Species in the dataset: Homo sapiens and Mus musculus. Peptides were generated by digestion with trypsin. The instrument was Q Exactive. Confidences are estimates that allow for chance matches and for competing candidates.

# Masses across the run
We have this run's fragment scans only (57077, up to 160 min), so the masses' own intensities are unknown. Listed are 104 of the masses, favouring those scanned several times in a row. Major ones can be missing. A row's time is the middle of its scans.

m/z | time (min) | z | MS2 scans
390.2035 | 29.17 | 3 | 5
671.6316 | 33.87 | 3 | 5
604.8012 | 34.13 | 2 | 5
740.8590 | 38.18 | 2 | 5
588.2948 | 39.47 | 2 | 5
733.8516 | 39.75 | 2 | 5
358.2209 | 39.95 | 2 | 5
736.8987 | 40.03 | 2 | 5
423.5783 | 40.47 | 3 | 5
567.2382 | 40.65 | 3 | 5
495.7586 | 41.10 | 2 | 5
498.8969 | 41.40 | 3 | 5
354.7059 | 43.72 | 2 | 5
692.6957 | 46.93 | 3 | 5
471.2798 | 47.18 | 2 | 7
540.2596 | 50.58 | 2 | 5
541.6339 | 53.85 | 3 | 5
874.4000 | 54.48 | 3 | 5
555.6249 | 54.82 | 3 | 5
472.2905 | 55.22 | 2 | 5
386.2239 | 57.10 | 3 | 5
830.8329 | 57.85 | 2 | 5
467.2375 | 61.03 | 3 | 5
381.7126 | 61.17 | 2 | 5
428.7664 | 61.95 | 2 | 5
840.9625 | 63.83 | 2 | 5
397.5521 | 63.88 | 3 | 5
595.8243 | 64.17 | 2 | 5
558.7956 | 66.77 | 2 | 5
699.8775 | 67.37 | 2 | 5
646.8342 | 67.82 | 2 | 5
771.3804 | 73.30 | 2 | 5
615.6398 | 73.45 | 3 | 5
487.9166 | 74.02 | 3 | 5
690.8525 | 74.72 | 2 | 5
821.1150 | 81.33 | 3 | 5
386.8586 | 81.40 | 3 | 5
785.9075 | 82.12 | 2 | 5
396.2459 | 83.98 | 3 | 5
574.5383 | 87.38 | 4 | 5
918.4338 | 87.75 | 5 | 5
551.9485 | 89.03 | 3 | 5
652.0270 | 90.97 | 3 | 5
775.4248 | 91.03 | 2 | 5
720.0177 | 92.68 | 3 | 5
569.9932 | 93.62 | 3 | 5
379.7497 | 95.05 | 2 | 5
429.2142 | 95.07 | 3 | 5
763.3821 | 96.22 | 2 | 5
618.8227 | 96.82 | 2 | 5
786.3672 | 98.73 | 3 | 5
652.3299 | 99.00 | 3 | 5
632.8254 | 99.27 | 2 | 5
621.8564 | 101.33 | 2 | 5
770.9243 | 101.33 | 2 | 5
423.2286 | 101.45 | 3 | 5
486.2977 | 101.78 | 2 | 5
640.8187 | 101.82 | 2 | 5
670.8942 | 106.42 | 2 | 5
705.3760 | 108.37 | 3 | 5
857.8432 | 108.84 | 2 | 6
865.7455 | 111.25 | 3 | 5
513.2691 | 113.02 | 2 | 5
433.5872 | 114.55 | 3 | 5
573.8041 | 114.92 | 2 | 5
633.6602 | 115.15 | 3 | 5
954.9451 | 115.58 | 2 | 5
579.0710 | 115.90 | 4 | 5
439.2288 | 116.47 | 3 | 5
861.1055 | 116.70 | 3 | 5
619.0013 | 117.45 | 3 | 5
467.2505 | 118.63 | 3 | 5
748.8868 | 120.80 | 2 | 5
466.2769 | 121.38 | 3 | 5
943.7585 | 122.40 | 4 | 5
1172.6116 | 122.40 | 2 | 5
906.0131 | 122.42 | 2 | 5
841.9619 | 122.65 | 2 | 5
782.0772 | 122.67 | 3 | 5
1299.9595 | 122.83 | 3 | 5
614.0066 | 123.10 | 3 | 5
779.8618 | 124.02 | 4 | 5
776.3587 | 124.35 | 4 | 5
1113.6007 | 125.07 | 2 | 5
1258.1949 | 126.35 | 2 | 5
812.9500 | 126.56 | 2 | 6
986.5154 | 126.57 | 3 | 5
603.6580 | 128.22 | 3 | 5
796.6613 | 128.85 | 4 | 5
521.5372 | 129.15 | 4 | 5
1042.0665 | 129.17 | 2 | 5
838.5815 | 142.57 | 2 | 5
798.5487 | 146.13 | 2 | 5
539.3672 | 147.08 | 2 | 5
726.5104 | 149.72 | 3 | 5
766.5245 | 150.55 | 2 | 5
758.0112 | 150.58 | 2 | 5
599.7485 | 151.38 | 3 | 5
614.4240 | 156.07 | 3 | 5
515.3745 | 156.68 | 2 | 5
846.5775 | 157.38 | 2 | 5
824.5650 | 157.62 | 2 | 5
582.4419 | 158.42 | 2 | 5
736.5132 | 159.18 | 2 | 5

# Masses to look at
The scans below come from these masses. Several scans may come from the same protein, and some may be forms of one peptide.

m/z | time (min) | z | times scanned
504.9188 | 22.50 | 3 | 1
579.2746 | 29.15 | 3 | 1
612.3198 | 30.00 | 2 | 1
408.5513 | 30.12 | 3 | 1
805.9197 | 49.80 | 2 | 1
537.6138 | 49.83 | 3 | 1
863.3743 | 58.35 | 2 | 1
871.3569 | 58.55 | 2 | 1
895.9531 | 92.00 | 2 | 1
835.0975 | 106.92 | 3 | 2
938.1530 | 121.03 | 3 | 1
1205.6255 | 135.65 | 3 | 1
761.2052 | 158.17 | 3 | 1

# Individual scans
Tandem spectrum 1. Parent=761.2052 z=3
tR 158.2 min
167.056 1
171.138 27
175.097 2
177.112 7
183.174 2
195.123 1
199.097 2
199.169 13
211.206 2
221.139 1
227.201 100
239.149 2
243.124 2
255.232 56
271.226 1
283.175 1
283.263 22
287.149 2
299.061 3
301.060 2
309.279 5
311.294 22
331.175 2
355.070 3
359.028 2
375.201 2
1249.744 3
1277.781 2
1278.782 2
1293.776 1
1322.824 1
Annotated peaks: none made
Sequence: no confident match

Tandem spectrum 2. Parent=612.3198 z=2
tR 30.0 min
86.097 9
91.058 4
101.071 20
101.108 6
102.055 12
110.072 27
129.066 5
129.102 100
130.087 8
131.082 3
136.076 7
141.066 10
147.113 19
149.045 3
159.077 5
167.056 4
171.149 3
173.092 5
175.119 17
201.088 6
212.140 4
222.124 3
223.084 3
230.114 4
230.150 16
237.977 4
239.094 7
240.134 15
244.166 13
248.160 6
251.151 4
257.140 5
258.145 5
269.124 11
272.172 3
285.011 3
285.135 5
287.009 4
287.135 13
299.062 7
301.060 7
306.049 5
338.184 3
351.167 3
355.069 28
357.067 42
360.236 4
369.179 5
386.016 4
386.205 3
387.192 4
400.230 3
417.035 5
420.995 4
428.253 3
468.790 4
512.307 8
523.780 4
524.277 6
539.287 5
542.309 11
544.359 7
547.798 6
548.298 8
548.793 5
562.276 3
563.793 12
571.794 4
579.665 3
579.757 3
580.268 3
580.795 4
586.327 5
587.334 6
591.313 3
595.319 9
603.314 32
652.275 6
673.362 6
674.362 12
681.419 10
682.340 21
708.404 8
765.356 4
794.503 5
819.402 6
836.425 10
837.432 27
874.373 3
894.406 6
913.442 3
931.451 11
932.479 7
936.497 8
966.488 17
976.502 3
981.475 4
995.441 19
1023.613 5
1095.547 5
Annotated peaks: 86.097 (imm(L/I)), 101.108 (a1), 110.072 (imm(H)), 129.102 (y1-H2O), 130.087 (y1-NH3), 136.076 (imm(Y)), 147.113 (y1), 230.150 (y2-H2O), 248.160 (y2), 542.309 (b4), 603.314 (parent-H2O 2+), 682.340 (y6), 819.402 (y7), 932.479 (y8), 1095.547 (y9)
Sequence: KYLHPSSYTK (probable, 90%); else EKEEIEKYR (unlikely, 5%)

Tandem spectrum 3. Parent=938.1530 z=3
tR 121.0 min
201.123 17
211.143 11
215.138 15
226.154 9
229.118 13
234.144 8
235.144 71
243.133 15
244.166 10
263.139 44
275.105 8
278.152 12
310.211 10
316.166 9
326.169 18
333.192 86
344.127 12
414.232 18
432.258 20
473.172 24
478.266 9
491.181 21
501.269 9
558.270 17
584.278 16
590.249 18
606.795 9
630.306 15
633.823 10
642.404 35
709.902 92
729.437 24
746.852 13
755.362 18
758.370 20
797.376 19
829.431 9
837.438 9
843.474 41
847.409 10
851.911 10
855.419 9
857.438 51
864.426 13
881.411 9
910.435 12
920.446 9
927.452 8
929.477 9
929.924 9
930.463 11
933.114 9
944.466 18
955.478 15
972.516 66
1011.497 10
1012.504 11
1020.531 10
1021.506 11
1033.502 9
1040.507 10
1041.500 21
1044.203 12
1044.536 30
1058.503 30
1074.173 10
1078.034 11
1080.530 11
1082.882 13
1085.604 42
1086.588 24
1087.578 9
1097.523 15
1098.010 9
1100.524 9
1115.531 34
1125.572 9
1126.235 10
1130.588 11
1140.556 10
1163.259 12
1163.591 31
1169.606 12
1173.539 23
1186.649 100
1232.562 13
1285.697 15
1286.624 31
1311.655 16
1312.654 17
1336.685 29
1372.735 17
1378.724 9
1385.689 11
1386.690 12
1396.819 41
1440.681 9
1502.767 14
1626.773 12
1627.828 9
Annotated peaks: 201.123 (internal VT), 211.143 (internal PL), 215.138 (internal TL), 229.118 (internal VE), 243.133 (internal LE), 310.211 (internal PLV), 316.166 (y2-NH3), 326.169 (internal PVE), 333.192 (y2), 414.232 (b4), 432.258 (y3), 501.269 (b5), 558.270 (b11 2+), 606.795 (b12 2+), 630.306 (b6), 642.404 (y5), 729.437 (y6), 755.362 (b15-H2O 2+), 758.370 (b7), 843.474 (y7), 855.419 (b17-H2O 2+), 857.438 (b8), 864.426 (b17 2+), 927.452 (b9-NH3), 944.466 (b9), 955.478 (y8-NH3), 972.516 (y8), 1033.502 (b20-H2O 2+), 1040.507 (b10-H2O), 1041.500 (b10-NH3), 1058.503 (b10), 1085.604 (y9), 1097.523 (b11-H2O), 1115.531 (b11), 1169.606 (y10-NH3), 1186.649 (y10), 1285.697 (y11), 1311.655 (b13), 1312.654 (b13 13C), 1372.735 (y12), 1440.681 (b14), 1626.773 (b16)
Sequence: KADVSEQVSNGPVESVTLENSPLVWK (confident, 99%)

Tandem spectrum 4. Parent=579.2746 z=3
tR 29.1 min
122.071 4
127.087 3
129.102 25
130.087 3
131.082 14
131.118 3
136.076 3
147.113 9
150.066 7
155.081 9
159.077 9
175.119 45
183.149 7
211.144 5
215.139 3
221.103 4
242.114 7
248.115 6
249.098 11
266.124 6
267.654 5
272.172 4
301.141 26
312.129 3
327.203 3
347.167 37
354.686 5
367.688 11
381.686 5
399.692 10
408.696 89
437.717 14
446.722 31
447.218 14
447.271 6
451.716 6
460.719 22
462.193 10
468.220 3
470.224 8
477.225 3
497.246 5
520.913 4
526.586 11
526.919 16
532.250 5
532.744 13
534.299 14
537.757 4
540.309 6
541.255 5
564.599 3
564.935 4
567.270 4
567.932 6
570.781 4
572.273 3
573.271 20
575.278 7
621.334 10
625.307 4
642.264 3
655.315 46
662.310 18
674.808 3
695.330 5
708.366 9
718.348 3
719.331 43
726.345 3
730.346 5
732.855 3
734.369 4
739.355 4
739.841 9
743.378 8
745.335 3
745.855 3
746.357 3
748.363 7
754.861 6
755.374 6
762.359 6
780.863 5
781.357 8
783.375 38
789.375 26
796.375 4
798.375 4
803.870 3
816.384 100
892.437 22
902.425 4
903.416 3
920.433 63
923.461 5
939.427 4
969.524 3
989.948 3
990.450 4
Annotated peaks: 127.087 (internal PG-CO), 131.082 (a2), 155.081 (internal PG), 159.077 (b2), 175.119 (y1), 242.114 (internal PGS), 266.124 (internal QH), 347.167 (y3), 399.692 (y8-H2O 2+), 408.696 (y8 2+), 451.716 (b9-H2O 2+), 460.719 (b9 2+), 462.193 (y4), 468.220 (y9-H2O 2+), 470.224 (internal PGSID), 477.225 (y9 2+), 497.246 (internal PARGD), 526.586 (y15 3+), 526.919 (y15 3+ 13C), 532.250 (y10-H2O 2+), 532.744 (y10-NH3 2+), 537.757 (b11 2+), 541.255 (y10 2+), 572.273 (b12-H2O 2+), 573.271 (parent-H2O 3+), 575.278 (y5), 625.307 (internal PARGDQ), 655.315 (b7), 662.310 (y6), 695.330 (b14 2+), 719.331 (y7), 755.374 (a8), 780.863 (y15-NH3 2+), 781.357 (b16 2+), 783.375 (b8), 789.375 (y15 2+), 798.375 (y8-H2O), 816.384 (y8), 892.437 (a9), 902.425 (b9-H2O), 920.433 (b9)
Sequence: GTPARGDQHPGSIDGDR (confident, 99%)
Likely co-fragmented peptide: KPLTTSGFHHSEEGTSSSGSKR, 4+, precursor 580.03. Ions: 447.271 (y4), 534.299 (y5), 621.334 (y6), 708.366 (y7)

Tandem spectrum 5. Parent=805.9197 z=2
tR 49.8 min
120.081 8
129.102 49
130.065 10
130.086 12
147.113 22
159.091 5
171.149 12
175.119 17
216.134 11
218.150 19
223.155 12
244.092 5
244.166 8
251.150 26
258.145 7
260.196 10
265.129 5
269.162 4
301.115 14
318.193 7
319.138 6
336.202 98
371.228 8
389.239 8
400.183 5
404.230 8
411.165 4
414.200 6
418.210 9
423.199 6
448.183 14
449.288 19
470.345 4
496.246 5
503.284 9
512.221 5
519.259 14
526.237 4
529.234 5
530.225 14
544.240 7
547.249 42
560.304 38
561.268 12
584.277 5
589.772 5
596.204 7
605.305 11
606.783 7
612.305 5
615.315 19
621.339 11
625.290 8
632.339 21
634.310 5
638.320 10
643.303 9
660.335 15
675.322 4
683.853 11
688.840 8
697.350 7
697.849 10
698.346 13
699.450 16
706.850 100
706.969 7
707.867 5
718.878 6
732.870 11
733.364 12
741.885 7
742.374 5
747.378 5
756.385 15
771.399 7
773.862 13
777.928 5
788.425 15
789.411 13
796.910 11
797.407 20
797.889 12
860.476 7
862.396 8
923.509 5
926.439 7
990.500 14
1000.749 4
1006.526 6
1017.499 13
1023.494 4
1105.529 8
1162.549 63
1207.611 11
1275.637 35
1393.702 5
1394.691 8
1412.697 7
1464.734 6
Annotated peaks: 129.102 (y1-H2O), 130.086 (y1-NH3), 147.113 (y1), 159.091 (imm(W)), 171.149 (a2), 218.150 (y2), 223.155 (internal HL-CO), 251.150 (internal HL), 258.145 (internal KE), 318.193 (b3-H2O), 336.202 (b3), 404.230 (y3), 423.199 (y7-NH3 2+), 449.288 (b4), 605.305 (y5), 621.339 (b6), 638.320 (y11 2+), 688.840 (b12-NH3 2+), 697.350 (b12 2+), 697.849 (y12-H2O 2+), 698.346 (y12-NH3 2+), 706.850 (y12 2+), 732.870 (b13 2+), 733.364 (y6), 747.378 (y13-H2O 2+), 756.385 (y13 2+), 796.910 (parent-H2O 2+), 797.407 (parent-NH3 2+), 862.396 (y7), 990.500 (y8), 1006.526 (b9), 1105.529 (y9), 1162.549 (y10), 1207.611 (b11), 1275.637 (y11), 1393.702 (b12), 1394.691 (y12-H2O), 1412.697 (y12), 1464.734 (b13)
Sequence: VVHLGDKEQSNWAK (confident, 99%)

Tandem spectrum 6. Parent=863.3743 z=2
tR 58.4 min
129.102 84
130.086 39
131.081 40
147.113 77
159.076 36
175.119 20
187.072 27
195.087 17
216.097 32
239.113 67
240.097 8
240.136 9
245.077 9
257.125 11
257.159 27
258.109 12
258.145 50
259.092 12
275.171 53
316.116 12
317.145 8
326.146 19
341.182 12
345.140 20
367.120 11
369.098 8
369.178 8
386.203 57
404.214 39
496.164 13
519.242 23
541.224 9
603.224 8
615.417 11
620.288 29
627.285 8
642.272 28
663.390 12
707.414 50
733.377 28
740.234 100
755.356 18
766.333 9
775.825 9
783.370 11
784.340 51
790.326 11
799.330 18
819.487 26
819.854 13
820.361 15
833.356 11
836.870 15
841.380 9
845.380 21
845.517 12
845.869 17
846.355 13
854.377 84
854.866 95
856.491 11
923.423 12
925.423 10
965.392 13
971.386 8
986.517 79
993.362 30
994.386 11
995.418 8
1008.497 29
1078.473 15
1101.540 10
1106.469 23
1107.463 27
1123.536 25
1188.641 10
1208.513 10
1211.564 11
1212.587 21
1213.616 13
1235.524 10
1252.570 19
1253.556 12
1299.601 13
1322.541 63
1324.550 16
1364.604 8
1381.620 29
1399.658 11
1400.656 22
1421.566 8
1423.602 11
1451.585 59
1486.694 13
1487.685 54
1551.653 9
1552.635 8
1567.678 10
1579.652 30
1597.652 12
Annotated peaks: 129.102 (y1-H2O), 130.086 (y1-NH3), 131.081 (a2), 147.113 (y1), 159.076 (b2), 187.072 (internal GE), 216.097 (b3), 240.097 (internal EQ-H2O), 245.077 (internal DE), 257.159 (y2-H2O), 258.109 (internal EQ), 258.145 (y2-NH3), 259.092 (internal EE), 275.171 (y2), 316.116 (internal GEE), 317.145 (a4), 345.140 (b4), 386.203 (y3-H2O), 404.214 (y3), 519.242 (y4), 603.224 (b6), 620.288 (y5), 733.377 (y6), 740.234 (b7), 775.825 (y14-NH3 2+), 784.340 (y14 2+), 819.854 (y15 2+), 820.361 (y15 2+ 13C), 854.377 (parent-H2O 2+), 854.866 (parent-NH3 2+), 986.517 (y9), 993.362 (b10), 1078.473 (a11), 1106.469 (b11), 1123.536 (y10), 1235.524 (y11-NH3), 1252.570 (y11), 1322.541 (b13), 1364.604 (y12-NH3), 1381.620 (y12), 1451.585 (b14), 1567.678 (y14), 1579.652 (b15)
Sequence: SAGEEEDGPVLTDEQK with a sodium ion in place of a proton (+21.982 Da) (unlocalised) (probable, 90%)

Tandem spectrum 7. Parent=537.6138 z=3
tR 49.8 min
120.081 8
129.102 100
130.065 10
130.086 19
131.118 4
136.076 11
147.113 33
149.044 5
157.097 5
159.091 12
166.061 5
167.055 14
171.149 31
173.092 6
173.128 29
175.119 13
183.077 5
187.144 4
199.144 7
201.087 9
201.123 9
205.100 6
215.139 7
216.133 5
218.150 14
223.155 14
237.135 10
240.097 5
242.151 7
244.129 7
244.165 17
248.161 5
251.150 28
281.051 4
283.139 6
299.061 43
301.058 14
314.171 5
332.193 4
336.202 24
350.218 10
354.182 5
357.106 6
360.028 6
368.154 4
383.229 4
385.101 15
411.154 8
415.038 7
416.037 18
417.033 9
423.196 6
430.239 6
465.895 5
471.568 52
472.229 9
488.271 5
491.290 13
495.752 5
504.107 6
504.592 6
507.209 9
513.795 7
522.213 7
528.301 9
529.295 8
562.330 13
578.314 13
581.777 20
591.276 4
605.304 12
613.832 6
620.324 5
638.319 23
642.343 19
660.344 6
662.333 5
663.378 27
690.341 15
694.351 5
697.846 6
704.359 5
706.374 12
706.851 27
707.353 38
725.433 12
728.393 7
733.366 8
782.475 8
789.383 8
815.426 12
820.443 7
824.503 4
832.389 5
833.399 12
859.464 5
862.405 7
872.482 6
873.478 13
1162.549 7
Same neutral mass as scan 5, at another charge and at about the same time. Recurring here: scan 5's y1, y2, y5, y6, y7, y10, y11 2+ and y12 2+.
Annotated peaks: 129.102 (y1-H2O), 130.086 (y1-NH3), 147.113 (y1), 159.091 (imm(W)), 171.149 (a2), 199.144 (b2), 201.123 (y2-NH3), 218.150 (y2), 336.202 (b3), 350.218 (internal VHL), 423.196 (y7-NH3 2+), 471.568 (y12 3+), 495.752 (y8 2+), 504.592 (y13 3+), 581.777 (y10 2+), 605.304 (y5), 638.319 (y11 2+), 697.846 (y12-H2O 2+), 706.851 (y12 2+), 707.353 (y12 2+ 13C), 733.366 (y6), 862.405 (y7), 1162.549 (y10)
Sequence: VVHLGDKEQSNWAK (confident, 99%)

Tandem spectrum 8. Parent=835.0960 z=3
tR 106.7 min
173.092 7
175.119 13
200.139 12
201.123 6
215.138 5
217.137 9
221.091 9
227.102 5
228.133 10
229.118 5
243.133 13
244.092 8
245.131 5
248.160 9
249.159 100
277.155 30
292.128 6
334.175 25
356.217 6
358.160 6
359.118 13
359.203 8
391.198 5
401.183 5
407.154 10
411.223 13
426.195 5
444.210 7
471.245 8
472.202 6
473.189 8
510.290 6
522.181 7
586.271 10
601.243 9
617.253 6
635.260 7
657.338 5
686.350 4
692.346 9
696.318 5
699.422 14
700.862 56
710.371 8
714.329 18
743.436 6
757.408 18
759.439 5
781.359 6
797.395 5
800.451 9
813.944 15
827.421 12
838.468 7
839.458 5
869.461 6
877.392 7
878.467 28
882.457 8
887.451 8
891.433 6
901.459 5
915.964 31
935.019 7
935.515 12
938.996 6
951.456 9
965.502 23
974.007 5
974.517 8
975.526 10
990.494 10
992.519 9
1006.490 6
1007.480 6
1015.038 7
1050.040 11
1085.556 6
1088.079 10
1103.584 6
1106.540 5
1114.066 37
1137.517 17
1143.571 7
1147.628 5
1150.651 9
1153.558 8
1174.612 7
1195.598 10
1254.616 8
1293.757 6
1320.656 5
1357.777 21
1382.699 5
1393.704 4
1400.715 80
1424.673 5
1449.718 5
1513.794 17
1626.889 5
Annotated peaks: 200.139 (internal KA), 201.123 (internal DI-CO), 215.138 (internal IE-CO), 221.091 (internal YG), 227.102 (internal PE), 229.118 (internal DI), 243.133 (internal IE), 244.092 (internal GAD), 248.160 (y2), 249.159 (a2), 277.155 (b2), 292.128 (internal YGA), 334.175 (b3), 356.217 (internal IEL), 358.160 (internal DIE), 359.118 (internal GADD), 407.154 (internal YGAD), 411.223 (y3), 426.195 (internal PEAQ), 471.245 (internal DIEL), 473.189 (internal DDIE), 510.290 (y4), 617.253 (b6-H2O), 635.260 (b6), 692.346 (y12-NH3 2+), 700.862 (y12 2+), 710.371 (y6), 757.408 (y13 2+), 797.395 (y21 3+), 813.944 (y14 2+), 838.468 (y7), 869.461 (y15-H2O 2+), 877.392 (b8), 878.467 (y15 2+), 935.019 (y16 2+), 935.515 (y16 2+ 13C), 975.526 (y8), 990.494 (b9), 992.519 (y17 2+), 1050.040 (y18 2+), 1085.556 (y19 2+), 1114.066 (y20 2+), 1174.612 (y10), 1195.598 (y21 2+), 1382.699 (b13-H2O), 1400.715 (b13), 1513.794 (y13), 1626.889 (y14)
Sequence: IYGADDIELLPEAQHKAEVYTK (confident, 99%)

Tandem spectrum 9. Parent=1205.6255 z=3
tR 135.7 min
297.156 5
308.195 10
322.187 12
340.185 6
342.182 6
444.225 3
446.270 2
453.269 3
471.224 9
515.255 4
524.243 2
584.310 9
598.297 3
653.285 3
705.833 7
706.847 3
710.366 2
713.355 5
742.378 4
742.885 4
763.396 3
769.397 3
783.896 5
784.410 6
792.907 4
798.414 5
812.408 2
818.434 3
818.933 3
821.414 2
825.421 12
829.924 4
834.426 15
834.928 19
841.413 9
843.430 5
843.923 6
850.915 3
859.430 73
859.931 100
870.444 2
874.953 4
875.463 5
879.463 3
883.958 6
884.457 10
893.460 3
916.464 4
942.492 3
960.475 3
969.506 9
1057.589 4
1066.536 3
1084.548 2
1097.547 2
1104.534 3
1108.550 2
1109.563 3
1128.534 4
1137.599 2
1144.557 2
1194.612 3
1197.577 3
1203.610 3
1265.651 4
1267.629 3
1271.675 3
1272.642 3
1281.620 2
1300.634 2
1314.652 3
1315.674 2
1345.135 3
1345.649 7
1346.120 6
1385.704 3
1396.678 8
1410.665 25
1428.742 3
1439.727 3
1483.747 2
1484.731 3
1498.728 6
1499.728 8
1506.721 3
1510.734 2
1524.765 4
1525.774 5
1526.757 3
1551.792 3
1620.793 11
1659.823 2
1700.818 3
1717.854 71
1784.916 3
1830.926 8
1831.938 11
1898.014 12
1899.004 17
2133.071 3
Annotated peaks: 297.156 (internal PAQ), 308.195 (internal LPP), 322.187 (y2), 340.185 (internal PIE), 342.182 (b3), 444.225 (internal PAQF), 453.269 (internal PIEI), 471.224 (b4), 524.243 (y4), 584.310 (b5), 653.285 (y5), 705.833 (y12 2+), 710.366 (internal PIEIEQ), 713.355 (b6), 742.378 (b13 2+), 742.885 (b13 2+ 13C), 783.896 (b14-H2O 2+), 792.907 (b14 2+), 834.426 (b15-H2O 2+), 834.928 (b15-NH3 2+), 841.413 (b7), 843.430 (b15 2+), 850.915 (y15-NH3 2+), 859.430 (y15 2+), 859.931 (y15 2+ 13C), 883.958 (b16-H2O 2+), 884.457 (b16-NH3 2+), 969.506 (b8), 1066.536 (y19 2+), 1128.534 (y9), 1137.599 (b10), 1265.651 (b11), 1314.652 (y24-H2O 2+), 1410.665 (y12), 1483.747 (b13), 1506.721 (y13-NH3), 1620.793 (y14), 1700.818 (y15-NH3), 1717.854 (y15), 1784.916 (b16), 1830.926 (y16), 1831.938 (y16 13C), 1898.014 (b17), 1899.004 (b17 13C)
Sequence: MPIEIEQKPAQFATTVLPPIPANSFQLESDFR (confident, 99%)

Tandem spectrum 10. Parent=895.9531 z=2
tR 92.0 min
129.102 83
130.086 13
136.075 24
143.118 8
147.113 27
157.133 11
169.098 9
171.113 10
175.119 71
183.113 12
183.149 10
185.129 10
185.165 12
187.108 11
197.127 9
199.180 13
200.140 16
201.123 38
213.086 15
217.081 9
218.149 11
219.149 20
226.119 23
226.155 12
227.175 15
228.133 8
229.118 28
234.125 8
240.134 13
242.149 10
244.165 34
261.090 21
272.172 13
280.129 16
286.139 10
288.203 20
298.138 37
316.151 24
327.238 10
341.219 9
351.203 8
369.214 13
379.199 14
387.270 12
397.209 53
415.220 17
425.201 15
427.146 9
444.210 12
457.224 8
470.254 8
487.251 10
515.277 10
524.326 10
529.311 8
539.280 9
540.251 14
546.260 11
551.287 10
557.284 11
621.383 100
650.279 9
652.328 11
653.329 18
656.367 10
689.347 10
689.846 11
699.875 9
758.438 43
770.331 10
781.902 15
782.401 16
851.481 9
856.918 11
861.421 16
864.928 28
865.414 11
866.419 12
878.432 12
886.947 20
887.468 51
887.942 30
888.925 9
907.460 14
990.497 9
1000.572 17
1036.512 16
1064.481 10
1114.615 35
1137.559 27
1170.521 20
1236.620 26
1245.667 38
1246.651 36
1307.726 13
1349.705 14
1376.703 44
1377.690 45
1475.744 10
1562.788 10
Annotated peaks: 175.119 (y1), 201.123 (a2), 229.118 (b2), 288.203 (y2), 298.138 (b3-H2O), 316.151 (b3), 387.270 (y3), 397.209 (b4-H2O), 415.220 (b4), 524.326 (y4), 546.260 (b5), 621.383 (y5), 758.438 (y6), 781.902 (y13 2+), 782.401 (y13 2+ 13C), 886.947 (parent-H2O 2+), 887.468 (y7), 1000.572 (y8), 1114.615 (y9), 1170.521 (b10), 1245.667 (y10), 1376.703 (y11), 1475.744 (y12), 1562.788 (y13)
Sequence: EVSVMMNLEHPHVLR (confident, 99%)

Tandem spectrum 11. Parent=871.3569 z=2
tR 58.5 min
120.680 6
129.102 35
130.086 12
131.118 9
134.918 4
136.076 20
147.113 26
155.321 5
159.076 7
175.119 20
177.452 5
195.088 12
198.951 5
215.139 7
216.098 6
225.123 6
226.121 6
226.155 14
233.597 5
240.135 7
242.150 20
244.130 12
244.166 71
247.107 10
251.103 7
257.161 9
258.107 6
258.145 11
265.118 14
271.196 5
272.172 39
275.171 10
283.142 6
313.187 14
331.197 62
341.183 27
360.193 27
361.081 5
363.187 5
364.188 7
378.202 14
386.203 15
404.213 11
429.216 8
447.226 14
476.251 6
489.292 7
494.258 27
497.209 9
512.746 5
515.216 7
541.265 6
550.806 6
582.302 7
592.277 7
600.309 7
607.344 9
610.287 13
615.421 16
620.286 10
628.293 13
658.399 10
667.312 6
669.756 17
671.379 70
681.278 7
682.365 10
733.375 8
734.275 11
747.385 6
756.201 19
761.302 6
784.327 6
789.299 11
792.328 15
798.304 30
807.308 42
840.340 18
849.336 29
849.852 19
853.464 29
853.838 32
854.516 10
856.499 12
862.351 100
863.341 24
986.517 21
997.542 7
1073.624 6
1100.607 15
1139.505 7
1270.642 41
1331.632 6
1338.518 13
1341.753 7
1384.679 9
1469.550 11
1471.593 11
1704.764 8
Against scan 6, this peptide measures about 15.97 Da heavier. Shared peaks include scan 6's b2, b3, y1, y2, y3, y5, y6 and y9. Shifted by that mass, divided by the ion's charge: scan 6's b7 to 756.201, b13 to 1338.518, y10 to 1139.505, y14 2+ to 792.328.
Annotated peaks: 129.102 (y1-H2O), 130.086 (y1-NH3), 147.113 (y1), 159.076 (b2), 216.098 (b3), 257.161 (y2-H2O), 258.145 (y2-NH3), 275.171 (y2), 386.203 (y3-H2O), 404.213 (y3), 620.286 (y5), 733.375 (y6), 756.201 (b7), 792.328 (y14 2+), 862.351 (parent-H2O 2+), 986.517 (y9), 1139.505 (y10), 1338.518 (b13)
Sequence: SAGEEEDGPVLTDEQK with a calcium ion in place of two protons (+37.947 Da); the site is not settled (probable, 90%)

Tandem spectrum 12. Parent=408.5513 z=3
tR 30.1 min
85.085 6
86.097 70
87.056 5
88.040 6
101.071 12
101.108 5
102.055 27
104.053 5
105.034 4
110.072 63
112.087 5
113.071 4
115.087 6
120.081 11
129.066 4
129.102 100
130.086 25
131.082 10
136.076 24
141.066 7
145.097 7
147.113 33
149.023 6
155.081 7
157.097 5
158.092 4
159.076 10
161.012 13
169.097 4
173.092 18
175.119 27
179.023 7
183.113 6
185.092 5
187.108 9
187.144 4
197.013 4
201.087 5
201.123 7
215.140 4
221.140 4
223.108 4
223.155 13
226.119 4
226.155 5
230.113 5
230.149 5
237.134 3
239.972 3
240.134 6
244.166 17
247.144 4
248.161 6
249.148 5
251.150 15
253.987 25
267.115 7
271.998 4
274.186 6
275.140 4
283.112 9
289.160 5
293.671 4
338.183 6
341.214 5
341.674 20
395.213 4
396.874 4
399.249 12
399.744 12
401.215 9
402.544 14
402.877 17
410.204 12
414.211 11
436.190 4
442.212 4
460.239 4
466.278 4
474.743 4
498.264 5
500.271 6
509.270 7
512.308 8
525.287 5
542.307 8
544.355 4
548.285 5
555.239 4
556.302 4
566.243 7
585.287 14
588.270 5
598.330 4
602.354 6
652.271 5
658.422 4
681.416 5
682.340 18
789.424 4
Same neutral mass as scan 2, in a different charge state and at about the same time. Recurring here: that scan's b4, y1, y2 and y6.
Annotated peaks: 86.097 (imm(L/I)), 101.108 (a1), 110.072 (imm(H)), 129.102 (y1-H2O), 130.086 (y1-NH3), 136.076 (imm(Y)), 147.113 (y1), 230.149 (y2-H2O), 248.161 (y2), 275.140 (b2-NH3), 341.674 (y6 2+), 402.544 (parent-H2O 3+), 402.877 (parent-NH3 3+), 410.204 (y7 2+), 414.211 (internal YLH), 525.287 (b4-NH3), 542.307 (b4), 585.287 (y5), 682.340 (y6)
Sequence: KYLHPSSYTK (confident, 99%)

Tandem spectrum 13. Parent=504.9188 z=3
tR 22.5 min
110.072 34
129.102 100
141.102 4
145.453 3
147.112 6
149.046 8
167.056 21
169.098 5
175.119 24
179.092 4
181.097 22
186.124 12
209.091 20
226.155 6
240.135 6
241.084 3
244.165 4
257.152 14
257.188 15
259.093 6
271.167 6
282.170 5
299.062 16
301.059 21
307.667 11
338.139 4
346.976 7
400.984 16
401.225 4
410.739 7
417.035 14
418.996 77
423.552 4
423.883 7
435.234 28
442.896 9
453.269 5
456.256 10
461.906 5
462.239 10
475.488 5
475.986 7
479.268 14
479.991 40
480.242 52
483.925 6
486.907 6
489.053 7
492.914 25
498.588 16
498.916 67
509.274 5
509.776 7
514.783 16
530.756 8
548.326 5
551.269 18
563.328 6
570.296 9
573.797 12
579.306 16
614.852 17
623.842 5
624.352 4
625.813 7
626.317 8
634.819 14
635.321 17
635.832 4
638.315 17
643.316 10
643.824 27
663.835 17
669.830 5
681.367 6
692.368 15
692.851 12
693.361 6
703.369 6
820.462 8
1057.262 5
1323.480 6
Annotated peaks: 110.072 (imm(H)), 175.119 (y1), 209.091 (b2-H2O), 282.170 (y4 2+), 338.139 (b3-H2O), 410.739 (y6 2+), 435.234 (y3), 461.906 (y11 3+), 479.268 (y7 2+), 498.916 (parent-H2O 3+), 514.783 (y8 2+), 530.756 (b9-H2O 2+), 563.328 (y4), 570.296 (y9-H2O 2+), 579.306 (y9 2+), 634.819 (y10-H2O 2+), 635.321 (y10-NH3 2+), 643.824 (y10 2+), 669.830 (b11 2+), 692.368 (y5), 820.462 (y6)
Sequence: EPEEAHKEKPYR (confident, 99%)

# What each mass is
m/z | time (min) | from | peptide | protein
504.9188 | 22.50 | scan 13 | EPEEAHKEKPYR | NOL9
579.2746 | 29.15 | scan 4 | GTPARGDQHPGSIDGDR | TNK1
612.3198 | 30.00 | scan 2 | KYLHPSSYTK | CUL2
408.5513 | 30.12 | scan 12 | KYLHPSSYTK | CUL2
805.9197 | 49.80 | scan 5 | VVHLGDKEQSNWAK | XRN1
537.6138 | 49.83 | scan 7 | VVHLGDKEQSNWAK | XRN1
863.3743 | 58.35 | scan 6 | SAGEEEDGPVLTDEQK plus a sodium ion in place of a proton (+21.982 Da), site not determined | ARL6IP4
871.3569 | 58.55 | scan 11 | SAGEEEDGPVLTDEQK with a calcium ion in place of two protons (+37.947 Da) (unlocalised) | ARL6IP4
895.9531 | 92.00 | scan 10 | EVSVMMNLEHPHVLR | TNK1
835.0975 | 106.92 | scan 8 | IYGADDIELLPEAQHKAEVYTK | MTHFD1
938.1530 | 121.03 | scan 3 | KADVSEQVSNGPVESVTLENSPLVWK | STRN4
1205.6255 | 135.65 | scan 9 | MPIEIEQKPAQFATTVLPPIPANSFQLESDFR | RPAP3
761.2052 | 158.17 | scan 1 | not assigned | -

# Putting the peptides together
- Scans 4 and 10: 2 peptides of Non-receptor tyrosine-protein kinase TNK1 (TNK1, Q13470). These scans cover residues 168-182 and 457-473 of its 666 residues.